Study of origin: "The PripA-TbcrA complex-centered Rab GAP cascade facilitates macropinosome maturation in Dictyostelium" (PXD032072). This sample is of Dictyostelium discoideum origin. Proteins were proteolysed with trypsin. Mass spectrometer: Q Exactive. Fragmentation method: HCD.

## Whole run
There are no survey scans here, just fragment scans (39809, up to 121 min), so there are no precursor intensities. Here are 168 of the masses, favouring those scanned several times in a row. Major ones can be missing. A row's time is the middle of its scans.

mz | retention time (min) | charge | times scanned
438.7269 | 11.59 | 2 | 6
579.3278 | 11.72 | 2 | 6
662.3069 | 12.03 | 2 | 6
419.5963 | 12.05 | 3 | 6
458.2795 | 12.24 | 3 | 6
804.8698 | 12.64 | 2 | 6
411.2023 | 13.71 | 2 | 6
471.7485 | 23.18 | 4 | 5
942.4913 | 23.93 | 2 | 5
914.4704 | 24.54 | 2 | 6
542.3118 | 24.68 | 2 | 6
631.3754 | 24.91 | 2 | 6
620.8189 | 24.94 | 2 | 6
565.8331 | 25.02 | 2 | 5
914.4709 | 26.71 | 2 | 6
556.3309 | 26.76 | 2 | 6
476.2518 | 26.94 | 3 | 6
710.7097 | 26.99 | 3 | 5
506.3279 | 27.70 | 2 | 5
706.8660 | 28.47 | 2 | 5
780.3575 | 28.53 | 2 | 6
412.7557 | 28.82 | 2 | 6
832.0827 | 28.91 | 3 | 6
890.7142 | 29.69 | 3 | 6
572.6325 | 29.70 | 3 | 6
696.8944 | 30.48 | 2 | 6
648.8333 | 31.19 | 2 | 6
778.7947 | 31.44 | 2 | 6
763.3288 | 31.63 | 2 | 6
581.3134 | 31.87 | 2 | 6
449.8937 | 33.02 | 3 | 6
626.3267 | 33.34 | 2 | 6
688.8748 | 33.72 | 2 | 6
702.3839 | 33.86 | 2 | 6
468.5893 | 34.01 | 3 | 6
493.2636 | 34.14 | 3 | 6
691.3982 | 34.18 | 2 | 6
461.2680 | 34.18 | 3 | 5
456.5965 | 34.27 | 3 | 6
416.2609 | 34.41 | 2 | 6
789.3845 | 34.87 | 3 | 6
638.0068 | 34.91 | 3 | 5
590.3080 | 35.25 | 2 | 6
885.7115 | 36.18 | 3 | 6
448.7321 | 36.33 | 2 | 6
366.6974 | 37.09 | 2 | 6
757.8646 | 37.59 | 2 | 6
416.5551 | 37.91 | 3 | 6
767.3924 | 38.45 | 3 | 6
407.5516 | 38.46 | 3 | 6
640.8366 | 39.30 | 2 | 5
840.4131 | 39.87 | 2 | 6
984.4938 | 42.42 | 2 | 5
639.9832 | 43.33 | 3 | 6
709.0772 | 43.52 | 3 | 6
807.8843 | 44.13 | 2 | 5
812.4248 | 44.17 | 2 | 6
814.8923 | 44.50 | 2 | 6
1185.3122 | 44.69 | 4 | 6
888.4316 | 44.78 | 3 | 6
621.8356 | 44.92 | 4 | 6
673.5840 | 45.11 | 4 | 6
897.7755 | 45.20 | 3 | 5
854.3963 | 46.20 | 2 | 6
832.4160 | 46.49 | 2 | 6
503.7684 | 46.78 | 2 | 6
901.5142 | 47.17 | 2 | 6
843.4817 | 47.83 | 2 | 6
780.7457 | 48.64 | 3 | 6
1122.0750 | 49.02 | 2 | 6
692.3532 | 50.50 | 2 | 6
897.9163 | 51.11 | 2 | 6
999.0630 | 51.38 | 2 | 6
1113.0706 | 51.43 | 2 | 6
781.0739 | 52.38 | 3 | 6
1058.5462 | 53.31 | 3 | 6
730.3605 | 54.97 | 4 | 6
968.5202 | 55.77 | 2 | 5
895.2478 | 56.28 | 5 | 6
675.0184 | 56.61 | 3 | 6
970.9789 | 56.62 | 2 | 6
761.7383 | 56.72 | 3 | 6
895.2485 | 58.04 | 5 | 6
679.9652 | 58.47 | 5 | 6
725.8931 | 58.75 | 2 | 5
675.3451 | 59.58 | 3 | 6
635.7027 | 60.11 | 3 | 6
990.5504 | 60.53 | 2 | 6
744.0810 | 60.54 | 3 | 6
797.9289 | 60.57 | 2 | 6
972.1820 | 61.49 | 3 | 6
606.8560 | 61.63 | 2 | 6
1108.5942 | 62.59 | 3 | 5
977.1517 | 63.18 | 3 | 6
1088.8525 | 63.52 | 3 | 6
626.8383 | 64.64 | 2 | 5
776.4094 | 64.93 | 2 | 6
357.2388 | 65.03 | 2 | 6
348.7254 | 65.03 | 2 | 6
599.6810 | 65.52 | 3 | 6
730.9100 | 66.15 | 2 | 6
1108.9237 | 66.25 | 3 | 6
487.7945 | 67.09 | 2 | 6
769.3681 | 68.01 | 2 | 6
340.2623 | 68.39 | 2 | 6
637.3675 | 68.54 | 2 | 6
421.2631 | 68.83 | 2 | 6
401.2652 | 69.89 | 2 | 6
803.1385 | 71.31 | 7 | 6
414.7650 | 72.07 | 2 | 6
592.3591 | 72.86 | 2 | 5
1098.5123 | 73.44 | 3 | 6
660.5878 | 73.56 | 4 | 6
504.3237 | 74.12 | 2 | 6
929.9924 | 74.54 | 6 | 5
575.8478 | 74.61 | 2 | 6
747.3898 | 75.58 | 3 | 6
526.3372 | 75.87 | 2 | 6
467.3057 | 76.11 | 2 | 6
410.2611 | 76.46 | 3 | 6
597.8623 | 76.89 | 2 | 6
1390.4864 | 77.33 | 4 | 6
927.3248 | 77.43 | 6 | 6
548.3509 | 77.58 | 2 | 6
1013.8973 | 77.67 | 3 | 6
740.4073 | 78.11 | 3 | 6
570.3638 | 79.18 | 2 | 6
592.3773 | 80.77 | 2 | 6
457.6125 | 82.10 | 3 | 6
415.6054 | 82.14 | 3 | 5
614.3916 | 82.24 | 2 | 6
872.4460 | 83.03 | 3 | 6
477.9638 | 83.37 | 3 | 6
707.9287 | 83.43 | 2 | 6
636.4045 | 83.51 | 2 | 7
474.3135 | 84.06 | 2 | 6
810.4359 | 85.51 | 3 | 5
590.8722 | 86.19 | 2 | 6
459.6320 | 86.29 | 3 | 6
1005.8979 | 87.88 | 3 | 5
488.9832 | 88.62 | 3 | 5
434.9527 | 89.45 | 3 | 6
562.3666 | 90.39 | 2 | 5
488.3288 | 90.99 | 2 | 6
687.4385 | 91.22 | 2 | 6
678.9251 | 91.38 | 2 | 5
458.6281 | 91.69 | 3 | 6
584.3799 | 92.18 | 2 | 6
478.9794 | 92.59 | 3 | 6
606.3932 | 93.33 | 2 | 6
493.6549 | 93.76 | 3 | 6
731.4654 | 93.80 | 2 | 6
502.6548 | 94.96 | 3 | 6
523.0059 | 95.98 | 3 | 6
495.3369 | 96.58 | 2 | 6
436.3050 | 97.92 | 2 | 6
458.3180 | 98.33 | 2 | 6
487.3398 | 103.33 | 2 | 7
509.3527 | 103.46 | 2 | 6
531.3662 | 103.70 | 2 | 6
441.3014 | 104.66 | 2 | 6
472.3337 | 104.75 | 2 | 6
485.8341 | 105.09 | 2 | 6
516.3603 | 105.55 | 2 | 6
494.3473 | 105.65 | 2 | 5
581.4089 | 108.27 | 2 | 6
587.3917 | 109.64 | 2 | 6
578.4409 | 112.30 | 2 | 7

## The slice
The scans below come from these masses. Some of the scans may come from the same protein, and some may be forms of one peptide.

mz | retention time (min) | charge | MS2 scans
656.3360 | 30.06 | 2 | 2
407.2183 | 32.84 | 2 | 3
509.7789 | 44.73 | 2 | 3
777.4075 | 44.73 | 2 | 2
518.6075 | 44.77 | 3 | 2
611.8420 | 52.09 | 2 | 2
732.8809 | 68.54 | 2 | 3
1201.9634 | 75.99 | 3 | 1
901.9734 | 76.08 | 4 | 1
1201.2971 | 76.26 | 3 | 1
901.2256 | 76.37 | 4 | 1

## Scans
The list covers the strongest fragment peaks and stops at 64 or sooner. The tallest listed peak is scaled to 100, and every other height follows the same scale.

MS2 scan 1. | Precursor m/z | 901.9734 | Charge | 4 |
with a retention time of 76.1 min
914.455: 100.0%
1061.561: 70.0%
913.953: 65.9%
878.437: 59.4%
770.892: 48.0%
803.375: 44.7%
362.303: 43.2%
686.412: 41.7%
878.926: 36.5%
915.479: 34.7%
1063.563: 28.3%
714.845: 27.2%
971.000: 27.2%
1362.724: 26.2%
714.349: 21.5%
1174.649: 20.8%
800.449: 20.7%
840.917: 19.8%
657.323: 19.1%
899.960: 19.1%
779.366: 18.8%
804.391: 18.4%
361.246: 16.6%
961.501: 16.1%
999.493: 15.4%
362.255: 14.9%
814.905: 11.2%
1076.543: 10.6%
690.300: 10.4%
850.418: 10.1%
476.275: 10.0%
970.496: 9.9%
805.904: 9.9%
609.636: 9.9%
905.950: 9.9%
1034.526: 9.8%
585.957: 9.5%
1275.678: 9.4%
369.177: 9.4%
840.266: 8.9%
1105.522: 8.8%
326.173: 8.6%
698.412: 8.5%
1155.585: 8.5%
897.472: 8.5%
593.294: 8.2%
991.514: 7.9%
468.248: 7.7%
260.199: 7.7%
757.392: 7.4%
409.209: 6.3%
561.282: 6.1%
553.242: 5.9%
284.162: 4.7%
Peaks accounted for:
y2	260.199
internal PLD	326.173
y3	361.246
y4	476.275
b6	553.242
b17+++	585.957
b11++	593.294
b18+++	609.636
b12++	657.323
y6	686.412
b7	690.300
b13++	714.349
b13++ iso1	714.845
b14++	770.892
y7	800.449
b8	803.375
b15-NH3++	805.904
b16-H2O++	840.917
b17++	878.437
y8-NH3	897.472
b18++	913.953
b18++ iso1	914.455
y18-NH3++	915.479
b19-H2O++	961.501
b19++	970.496
b19++ iso1	971.000
b10	999.493
b21++	1034.526
y9	1061.561
b22-NH3++	1076.543
b24-NH3++	1155.585
y10	1174.649
y11	1275.678
y12	1362.724
Shortlist:
1) GGDHSVHLPVWQNLSAGAIAGTASTLFNNPLDTIK as its M+3 isotope (confidence 98%)

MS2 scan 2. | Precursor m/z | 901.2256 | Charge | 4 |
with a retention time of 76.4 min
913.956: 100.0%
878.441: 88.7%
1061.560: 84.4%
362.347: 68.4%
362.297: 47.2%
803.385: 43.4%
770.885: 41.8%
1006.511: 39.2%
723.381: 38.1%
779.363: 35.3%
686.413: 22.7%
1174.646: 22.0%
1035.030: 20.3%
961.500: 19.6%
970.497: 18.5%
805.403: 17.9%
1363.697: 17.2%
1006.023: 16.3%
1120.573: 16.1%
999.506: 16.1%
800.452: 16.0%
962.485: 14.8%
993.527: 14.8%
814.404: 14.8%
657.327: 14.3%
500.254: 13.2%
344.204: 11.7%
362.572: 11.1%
Peaks accounted for:
b10++	500.254
b12++	657.327
y6	686.413
b14++	770.885
y7	800.452
b8	803.385
b15-H2O++	805.403
b15++	814.404
b17++	878.441
b18++	913.956
b19-H2O++	961.500
b19++	970.497
b10	999.506
b20++	1006.023
y9	1061.560
b23++	1120.573
y10	1174.646
Shortlist:
1) GGDHSVHLPVWQNLSAGAIAGTASTLFNNPLDTIK (confidence 90%)

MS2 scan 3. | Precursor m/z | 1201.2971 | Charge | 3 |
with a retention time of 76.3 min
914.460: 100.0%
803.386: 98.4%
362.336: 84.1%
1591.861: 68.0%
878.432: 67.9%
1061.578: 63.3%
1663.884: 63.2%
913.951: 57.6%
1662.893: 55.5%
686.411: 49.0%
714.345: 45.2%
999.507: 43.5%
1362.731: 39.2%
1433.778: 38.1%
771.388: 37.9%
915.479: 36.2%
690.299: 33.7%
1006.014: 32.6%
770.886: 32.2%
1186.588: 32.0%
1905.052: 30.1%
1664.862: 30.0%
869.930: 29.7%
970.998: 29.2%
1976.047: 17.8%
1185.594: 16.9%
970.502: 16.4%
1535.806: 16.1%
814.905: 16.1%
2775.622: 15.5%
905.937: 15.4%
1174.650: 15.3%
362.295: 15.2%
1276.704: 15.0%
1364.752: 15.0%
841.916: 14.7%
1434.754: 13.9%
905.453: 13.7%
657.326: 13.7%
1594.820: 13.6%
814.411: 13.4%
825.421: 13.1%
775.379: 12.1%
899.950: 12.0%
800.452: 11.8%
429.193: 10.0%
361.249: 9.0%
Same neutral mass as scan 2, at another charge and at about the same time. Recurring here: scan 2's b17++, b18++, b19++, b20++, y6, y7, y9 and y10.
Peaks accounted for:
y3	361.249
internal WQN	429.193
b12++	657.326
y6	686.411
b7	690.299
b13++	714.345
b14++	770.886
b14++ iso1	771.388
y7	800.452
b8	803.386
b15++	814.411
b17-NH3++	869.930
b17++	878.432
b18-NH3++	905.453
b18++	913.951
b18++ iso1	914.460
y18-NH3++	915.479
b19++	970.502
b19++ iso1	970.998
b10	999.507
b20++	1006.014
y9	1061.578
y10	1174.650
b11	1185.594
y12	1362.731
y13	1433.778
y15	1591.861
y16	1662.893
y16 iso1	1663.884
Shortlist:
1) GGDHSVHLPVWQNLSAGAIAGTASTLFNNPLDTIK (confidence 99%)

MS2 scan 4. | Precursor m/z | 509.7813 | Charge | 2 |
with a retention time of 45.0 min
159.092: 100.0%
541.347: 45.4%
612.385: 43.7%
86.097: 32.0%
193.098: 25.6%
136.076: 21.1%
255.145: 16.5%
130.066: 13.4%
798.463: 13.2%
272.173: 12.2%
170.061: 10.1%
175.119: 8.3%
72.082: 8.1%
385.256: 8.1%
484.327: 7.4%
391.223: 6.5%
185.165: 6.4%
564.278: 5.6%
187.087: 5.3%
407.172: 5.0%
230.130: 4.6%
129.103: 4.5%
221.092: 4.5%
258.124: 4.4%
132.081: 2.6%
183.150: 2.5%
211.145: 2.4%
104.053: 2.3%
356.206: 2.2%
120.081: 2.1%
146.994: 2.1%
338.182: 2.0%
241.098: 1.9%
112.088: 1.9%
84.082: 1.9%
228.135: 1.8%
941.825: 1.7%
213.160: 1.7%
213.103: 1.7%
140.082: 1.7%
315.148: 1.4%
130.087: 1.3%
Peaks accounted for:
immonium V	72.082
immonium L/I	86.097
immonium R-NH3	112.088
immonium Y	136.076
immonium W	159.092
y1	175.119
internal IP-CO	183.150
internal VI-CO	185.165
a2	193.098
internal IP	211.145
internal VI	213.160
b2	221.092
internal AGV	228.135
internal WA-CO	230.130
y2-NH3	255.145
internal WA	258.124
y2	272.173
internal WAG	315.148
y3	385.256
y7-NH3++	391.223
b3	407.172
y4	484.327
y5	541.347
y6	612.385
y7	798.463
Shortlist:
1) GYWAGVIPR (confidence 99%)

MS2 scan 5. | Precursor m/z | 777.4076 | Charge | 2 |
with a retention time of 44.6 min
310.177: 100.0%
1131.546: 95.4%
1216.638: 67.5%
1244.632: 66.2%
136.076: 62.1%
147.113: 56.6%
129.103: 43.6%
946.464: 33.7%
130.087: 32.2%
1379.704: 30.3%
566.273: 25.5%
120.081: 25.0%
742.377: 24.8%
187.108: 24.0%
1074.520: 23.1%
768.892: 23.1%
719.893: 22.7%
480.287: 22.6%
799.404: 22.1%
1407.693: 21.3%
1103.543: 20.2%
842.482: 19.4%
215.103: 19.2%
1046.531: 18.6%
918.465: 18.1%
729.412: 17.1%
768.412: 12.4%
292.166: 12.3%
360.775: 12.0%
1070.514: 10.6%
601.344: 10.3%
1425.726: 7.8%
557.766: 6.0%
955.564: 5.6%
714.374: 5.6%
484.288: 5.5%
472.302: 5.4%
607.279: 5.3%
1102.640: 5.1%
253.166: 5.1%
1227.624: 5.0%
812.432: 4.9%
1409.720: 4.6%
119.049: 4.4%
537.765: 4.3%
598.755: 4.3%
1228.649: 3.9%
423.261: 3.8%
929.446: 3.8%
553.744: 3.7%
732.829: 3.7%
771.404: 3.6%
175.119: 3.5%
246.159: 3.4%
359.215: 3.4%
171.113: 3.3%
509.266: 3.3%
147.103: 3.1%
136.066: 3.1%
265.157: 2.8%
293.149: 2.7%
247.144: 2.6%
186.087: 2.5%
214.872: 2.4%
Peaks accounted for:
immonium F	120.081
y1-H2O	129.103
y1-NH3	130.087
immonium Y	136.076
y1	147.113
internal GL	171.113
internal QG	186.087
a2	187.108
b2	215.103
y2-H2O	292.166
y2-NH3	293.149
y2	310.177
y3	423.261
y4	480.287
b4	484.288
b9++	537.765
b10-NH3++	557.766
b10++	566.273
y12++	719.893
b6	742.377
parent-NH3++	768.892
a7	771.404
b7	799.404
y7	812.432
a8	918.465
b8-NH3	929.446
b8	946.464
a9	1046.531
y9	1070.514
b9	1074.520
b10	1131.546
a11	1216.638
b11	1244.632
a12	1379.704
b12	1407.693
Shortlist:
1) DVLREEGFQGLYK (confidence 99%)

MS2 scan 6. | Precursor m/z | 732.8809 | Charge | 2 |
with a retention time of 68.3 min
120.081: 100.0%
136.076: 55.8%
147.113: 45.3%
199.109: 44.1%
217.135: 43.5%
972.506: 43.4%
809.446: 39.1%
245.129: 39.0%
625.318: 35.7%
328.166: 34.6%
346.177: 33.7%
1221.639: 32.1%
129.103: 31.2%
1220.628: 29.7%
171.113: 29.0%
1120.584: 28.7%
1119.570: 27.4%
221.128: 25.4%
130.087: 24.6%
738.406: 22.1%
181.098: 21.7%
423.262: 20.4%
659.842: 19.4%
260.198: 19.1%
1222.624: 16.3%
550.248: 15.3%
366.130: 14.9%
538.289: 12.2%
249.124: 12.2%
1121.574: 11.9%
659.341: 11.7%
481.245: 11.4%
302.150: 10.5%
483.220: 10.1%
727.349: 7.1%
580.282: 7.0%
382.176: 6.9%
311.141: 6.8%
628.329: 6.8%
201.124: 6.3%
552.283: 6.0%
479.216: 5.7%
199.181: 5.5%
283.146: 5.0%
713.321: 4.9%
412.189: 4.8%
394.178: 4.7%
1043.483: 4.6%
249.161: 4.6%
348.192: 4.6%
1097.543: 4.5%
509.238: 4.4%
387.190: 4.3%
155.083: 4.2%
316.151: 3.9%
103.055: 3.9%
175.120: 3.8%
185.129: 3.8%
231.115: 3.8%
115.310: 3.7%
Peaks accounted for:
immonium F	120.081
y1-H2O	129.103
y1-NH3	130.087
immonium Y	136.076
y1	147.113
internal PT-CO	171.113
internal PT-H2O	181.098
internal AI	185.129
internal PT	199.109
internal IS	201.124
a2	217.135
internal TF-CO	221.128
internal TF-H2O	231.115
b2	245.129
internal TF	249.124
y2	260.198
internal FY-CO	283.146
internal FY	311.141
internal ISD	316.151
b3-H2O	328.166
b3	346.177
internal YAI	348.192
internal SDY	366.130
internal FYA	382.176
internal AISD	387.190
internal TFY-H2O	394.178
internal TFY	412.189
y3	423.262
internal ISDY	479.216
internal PTFY	509.238
y4	538.289
internal PTFYA	580.282
y5	625.318
y11++	659.341
b6	727.349
y6	738.406
y7	809.446
y8	972.506
y9	1119.570
y10	1220.628
y10 iso1	1221.639
Shortlist:
1) FPTFYAISDYLK (confidence 99%)

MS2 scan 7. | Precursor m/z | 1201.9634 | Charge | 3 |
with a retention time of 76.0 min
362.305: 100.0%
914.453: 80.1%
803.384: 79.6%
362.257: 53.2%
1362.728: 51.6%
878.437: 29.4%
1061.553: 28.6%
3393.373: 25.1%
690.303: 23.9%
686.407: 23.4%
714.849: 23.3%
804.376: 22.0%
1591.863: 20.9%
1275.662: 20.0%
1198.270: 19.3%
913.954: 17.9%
Peaks accounted for:
y6	686.407
b7	690.303
b8	803.384
b17++	878.437
b18++	913.954
b18++ iso1	914.453
y9	1061.553
y12	1362.728
y15	1591.863
Shortlist:
1) GGDHSVHLPVWQNLSAGAIAGTASTLFNNPLDTIK as its M+2 isotope (confidence 60%)

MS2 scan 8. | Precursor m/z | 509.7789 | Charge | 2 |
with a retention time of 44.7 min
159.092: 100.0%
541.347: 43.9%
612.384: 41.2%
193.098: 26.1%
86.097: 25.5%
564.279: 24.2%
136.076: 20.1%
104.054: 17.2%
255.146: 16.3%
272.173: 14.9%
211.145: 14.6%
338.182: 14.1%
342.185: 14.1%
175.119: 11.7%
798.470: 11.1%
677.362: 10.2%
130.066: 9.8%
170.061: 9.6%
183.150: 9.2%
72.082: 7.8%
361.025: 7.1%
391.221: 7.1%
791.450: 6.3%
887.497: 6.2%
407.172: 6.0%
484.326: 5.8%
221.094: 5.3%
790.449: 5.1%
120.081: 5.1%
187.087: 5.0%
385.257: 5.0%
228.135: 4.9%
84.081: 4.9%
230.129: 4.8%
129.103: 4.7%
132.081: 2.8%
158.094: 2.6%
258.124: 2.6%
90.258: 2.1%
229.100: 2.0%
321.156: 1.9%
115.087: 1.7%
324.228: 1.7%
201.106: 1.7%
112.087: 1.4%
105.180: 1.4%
The same precursor as scan 4 and at about the same time. The peaks in common include scan 4's b3, y1, y2, y3, y4, y5, y6 and y7.
Peaks accounted for:
immonium V	72.082
immonium L/I	86.097
immonium R-NH3	112.087
immonium Y	136.076
y1-NH3	158.094
immonium W	159.092
y1	175.119
internal IP-CO	183.150
a2	193.098
internal IP	211.145
b2	221.094
internal AGV	228.135
internal WA-CO	230.129
y2-NH3	255.146
internal WA	258.124
y2	272.173
y3	385.257
y7-NH3++	391.221
b3	407.172
y4	484.326
y5	541.347
y6	612.384
y7	798.470
Shortlist:
1) GYWAGVIPR (confidence 99%)
Likely interfering peptide: MPLIPEYR (2+, m/z 509.78): b2 229.100, y2 338.182, b3 342.185, y4 564.279, y5 677.362, y6 790.449, y7 887.497

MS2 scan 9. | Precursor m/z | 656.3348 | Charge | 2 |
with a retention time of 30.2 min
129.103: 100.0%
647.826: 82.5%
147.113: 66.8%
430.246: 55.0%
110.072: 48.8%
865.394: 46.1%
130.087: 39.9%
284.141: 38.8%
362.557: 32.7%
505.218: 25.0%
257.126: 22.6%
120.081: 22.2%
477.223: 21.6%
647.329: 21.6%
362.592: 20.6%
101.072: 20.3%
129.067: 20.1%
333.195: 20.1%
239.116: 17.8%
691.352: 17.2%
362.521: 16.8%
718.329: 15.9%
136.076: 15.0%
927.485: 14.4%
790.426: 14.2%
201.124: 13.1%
Peaks accounted for:
a1	101.072
immonium H	110.072
immonium F	120.081
y1-H2O	129.103
y1-NH3	130.087
y1	147.113
b2-H2O	239.116
b2	257.126
internal PW	284.141
y2	333.195
y3	430.246
b4-NH3	505.218
parent-H2O++	647.329
parent-NH3++	647.826
y5	691.352
b6-NH3	718.329
y6	790.426
b7-NH3	865.394
y7	927.485
Shortlist:
1) QQQHVNFPWK (confidence 90%)

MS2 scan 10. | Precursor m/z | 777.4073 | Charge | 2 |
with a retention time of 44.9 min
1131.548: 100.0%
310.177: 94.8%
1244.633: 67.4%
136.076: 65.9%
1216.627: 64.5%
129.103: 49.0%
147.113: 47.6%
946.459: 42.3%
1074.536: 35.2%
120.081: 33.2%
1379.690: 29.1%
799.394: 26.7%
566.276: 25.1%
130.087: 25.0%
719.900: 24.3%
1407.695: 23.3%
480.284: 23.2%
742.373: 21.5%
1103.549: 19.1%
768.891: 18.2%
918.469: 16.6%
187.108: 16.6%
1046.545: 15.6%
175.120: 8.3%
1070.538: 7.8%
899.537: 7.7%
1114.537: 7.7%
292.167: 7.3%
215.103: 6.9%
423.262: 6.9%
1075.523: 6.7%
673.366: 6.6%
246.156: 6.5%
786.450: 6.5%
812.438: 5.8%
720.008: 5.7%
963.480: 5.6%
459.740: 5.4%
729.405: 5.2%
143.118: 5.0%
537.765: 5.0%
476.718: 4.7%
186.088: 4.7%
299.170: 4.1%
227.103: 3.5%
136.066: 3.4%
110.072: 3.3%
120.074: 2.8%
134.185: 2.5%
The same precursor as scan 5 and at about the same time. The peaks in common include that scan's b10++, b11, b12, y1, y2, y3, y4 and y7.
Peaks accounted for:
immonium F	120.081
y1-H2O	129.103
y1-NH3	130.087
immonium Y	136.076
y1	147.113
internal QG	186.088
a2	187.108
b2	215.103
y2-H2O	292.167
internal QGL	299.170
y2	310.177
y3	423.262
y4	480.284
b9++	537.765
b10++	566.276
b6	742.373
parent-NH3++	768.891
b7	799.394
y7	812.438
a8	918.469
b8	946.459
b9	1074.536
a10	1103.549
b10	1131.548
b11	1244.633
b12	1407.695
Shortlist:
1) DVLREEGFQGLYK (confidence 99%)

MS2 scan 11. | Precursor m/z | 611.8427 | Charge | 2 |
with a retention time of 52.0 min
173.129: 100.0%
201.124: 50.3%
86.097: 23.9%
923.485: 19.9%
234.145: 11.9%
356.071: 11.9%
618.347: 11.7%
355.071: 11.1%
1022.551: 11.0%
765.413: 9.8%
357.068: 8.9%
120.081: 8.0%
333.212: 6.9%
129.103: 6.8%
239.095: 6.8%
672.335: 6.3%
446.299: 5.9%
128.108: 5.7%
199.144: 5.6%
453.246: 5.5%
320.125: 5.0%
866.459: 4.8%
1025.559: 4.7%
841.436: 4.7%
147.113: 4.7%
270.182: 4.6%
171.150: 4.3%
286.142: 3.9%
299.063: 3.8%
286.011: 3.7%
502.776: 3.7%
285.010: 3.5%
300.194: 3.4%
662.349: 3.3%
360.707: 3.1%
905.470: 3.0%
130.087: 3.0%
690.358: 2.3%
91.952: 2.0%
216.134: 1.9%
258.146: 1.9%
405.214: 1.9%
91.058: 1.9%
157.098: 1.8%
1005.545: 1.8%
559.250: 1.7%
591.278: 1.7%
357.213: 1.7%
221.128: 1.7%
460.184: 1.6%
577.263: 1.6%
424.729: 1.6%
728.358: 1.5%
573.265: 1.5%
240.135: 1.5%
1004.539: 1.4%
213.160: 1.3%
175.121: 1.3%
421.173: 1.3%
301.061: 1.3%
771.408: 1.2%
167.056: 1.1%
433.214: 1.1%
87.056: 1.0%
Peaks accounted for:
immonium L/I	86.097
immonium F	120.081
y1-H2O	129.103
y1-NH3	130.087
y1	147.113
internal VG	157.098
a2	173.129
b2	201.124
internal IV	213.160
y2-H2O	216.134
y2	234.145
internal VGT-H2O	240.135
internal VGT	258.146
internal IVG	270.182
internal GDI	286.142
b3	300.194
internal FGD	320.125
y3	333.212
b4	357.213
internal VGTF	405.214
internal TFGD	421.173
y8-H2O++	424.729
y4	446.299
y9-H2O++	453.246
y10-H2O++	502.776
y6	618.347
b7	662.349
y7	765.413
y8	866.459
y9-H2O	905.470
y9	923.485
y10-H2O	1004.539
y10-NH3	1005.545
y10	1022.551
Shortlist:
1) SIVGTFGDIVSK (confidence 99%)

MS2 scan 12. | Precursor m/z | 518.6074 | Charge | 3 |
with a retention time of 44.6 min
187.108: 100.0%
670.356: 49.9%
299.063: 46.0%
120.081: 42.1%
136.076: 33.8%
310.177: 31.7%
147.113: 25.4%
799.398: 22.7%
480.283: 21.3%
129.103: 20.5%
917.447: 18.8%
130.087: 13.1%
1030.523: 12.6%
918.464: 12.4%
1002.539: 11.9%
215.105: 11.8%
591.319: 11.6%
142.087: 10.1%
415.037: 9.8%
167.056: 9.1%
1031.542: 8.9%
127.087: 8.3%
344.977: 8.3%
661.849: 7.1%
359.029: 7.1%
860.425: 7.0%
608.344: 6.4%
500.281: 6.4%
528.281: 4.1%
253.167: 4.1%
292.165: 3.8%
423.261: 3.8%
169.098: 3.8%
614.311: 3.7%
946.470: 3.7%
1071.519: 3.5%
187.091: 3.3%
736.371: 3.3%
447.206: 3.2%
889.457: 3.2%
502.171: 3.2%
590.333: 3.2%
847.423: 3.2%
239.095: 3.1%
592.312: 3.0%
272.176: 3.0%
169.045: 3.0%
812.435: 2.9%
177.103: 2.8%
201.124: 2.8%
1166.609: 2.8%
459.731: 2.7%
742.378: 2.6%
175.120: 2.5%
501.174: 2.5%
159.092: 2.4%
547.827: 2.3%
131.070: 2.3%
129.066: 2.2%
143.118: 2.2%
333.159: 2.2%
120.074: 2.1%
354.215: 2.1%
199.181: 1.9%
The same neutral mass as scan 5, at another charge and at about the same time. Recurring here: scan 5's b6, b7, b8, y1, y2, y3, y4 and y7.
Peaks accounted for:
immonium F	120.081
y1-H2O	129.103
y1-NH3	130.087
immonium Y	136.076
y1	147.113
a2	187.108
b2	215.105
y2-H2O	292.165
y2	310.177
internal GFQ	333.159
y3	423.261
y4	480.283
internal LREE	528.281
y5-NH3	591.319
y5	608.344
b11-NH3++	614.311
y11-NH3++	661.849
y11++	670.356
b6	742.378
b7	799.398
y7	812.435
b8	946.470
Shortlist:
1) DVLREEGFQGLYK (confidence 99%)

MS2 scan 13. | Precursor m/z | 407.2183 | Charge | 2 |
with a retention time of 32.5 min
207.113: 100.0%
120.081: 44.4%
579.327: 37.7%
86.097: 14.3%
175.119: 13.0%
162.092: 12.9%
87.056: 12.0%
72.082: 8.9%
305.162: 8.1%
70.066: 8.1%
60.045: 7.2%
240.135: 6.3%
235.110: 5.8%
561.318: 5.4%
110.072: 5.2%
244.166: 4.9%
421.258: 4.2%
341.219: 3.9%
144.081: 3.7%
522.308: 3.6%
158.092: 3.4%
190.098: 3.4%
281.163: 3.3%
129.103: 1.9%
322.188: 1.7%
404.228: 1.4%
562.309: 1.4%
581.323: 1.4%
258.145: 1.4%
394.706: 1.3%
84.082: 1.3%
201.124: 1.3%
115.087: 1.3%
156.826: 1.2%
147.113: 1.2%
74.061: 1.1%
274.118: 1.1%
Peaks accounted for:
a1	60.045
immonium V	72.082
immonium T	74.061
immonium F	120.081
y1-NH3	158.092
y1	175.119
internal TV	201.124
a2	207.113
b2	235.110
internal GTV-H2O	240.135
internal GTV	258.145
b3-H2O	274.118
y5-H2O++	281.163
y2-NH3	305.162
y2	322.188
y3-NH3	404.228
y3	421.258
y4	522.308
y5-H2O	561.318
y5	579.327
Shortlist:
1) SFGTVFR (confidence 99%)

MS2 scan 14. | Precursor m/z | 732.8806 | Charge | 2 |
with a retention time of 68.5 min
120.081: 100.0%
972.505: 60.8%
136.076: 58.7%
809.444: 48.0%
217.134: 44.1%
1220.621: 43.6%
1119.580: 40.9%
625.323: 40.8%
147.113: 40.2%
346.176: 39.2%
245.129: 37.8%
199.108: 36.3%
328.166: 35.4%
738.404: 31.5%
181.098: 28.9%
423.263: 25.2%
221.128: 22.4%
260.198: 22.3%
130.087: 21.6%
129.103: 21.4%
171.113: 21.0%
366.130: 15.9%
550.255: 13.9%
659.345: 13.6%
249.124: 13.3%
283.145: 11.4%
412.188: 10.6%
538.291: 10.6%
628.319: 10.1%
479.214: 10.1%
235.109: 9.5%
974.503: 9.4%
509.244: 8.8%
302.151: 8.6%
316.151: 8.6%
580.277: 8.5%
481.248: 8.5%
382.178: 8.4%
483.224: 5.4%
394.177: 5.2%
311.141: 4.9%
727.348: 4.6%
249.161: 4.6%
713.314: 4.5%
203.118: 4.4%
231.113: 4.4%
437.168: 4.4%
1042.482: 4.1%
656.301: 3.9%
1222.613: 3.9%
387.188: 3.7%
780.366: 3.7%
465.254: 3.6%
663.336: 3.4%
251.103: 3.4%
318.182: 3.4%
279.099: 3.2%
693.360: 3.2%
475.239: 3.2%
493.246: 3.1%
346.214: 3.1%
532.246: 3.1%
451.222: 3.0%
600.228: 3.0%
The same precursor as scan 6 and at about the same time. Shared peaks include that scan's y4, y5, y6, y7, y8, y9, y10 and y11++.
Peaks accounted for:
immonium F	120.081
y1-H2O	129.103
y1-NH3	130.087
immonium Y	136.076
y1	147.113
internal PT-CO	171.113
internal PT-H2O	181.098
internal PT	199.108
a2	217.134
internal TF-CO	221.128
internal TF-H2O	231.113
internal YA	235.109
b2	245.129
internal TF	249.124
internal DY-CO	251.103
y2	260.198
internal DY	279.099
internal FY-CO	283.145
internal FY	311.141
internal ISD	316.151
a3	318.182
b3-H2O	328.166
b3	346.176
internal SDY	366.130
internal FYA	382.178
internal AISD	387.188
internal TFY-H2O	394.177
internal TFY	412.188
y3	423.263
a4	465.254
b4-H2O	475.239
internal ISDY	479.214
internal TFYA	483.224
b4	493.246
internal PTFY	509.244
y4	538.291
internal PTFYA	580.277
y5	625.323
a5	628.319
b5	656.301
y11++	659.345
internal PTFYAI	693.360
b6	727.348
y6	738.404
y7	809.444
y8	972.505
b9	1042.482
y9	1119.580
y10	1220.621
Shortlist:
1) FPTFYAISDYLK (confidence 99%)

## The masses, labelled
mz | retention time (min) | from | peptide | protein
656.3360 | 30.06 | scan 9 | QQQHVNFPWK | mcfZ
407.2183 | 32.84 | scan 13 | SFGTVFR | mcfZ
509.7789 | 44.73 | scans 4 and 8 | GYWAGVIPR | mcfZ
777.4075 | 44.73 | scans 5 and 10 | DVLREEGFQGLYK | mcfZ
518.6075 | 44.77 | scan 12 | DVLREEGFQGLYK | mcfZ
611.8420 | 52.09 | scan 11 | SIVGTFGDIVSK | mcfZ
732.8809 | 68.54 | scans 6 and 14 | FPTFYAISDYLK | mcfZ
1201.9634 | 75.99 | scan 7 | GGDHSVHLPVWQNLSAGAIAGTASTLFNNPLDTIK as its M+2 isotope (uncertain) | mcfZ, if the peptide is right
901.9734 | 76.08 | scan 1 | GGDHSVHLPVWQNLSAGAIAGTASTLFNNPLDTIK as its M+3 isotope | mcfZ
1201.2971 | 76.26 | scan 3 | GGDHSVHLPVWQNLSAGAIAGTASTLFNNPLDTIK | mcfZ
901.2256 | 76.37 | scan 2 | GGDHSVHLPVWQNLSAGAIAGTASTLFNNPLDTIK | mcfZ

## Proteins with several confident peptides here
- Scans 1, 2, 3, 4, 5, 6, 8, 9, 10, 11, 12, 13 and 14: 7 peptides of Mitochondrial substrate carrier family protein Z (mcfZ, Q54B67). These scans cover residues 9-18, 51-62, 155-174, 191-237 and 264-272 of its 301 residues. Scan 7 may belong here too.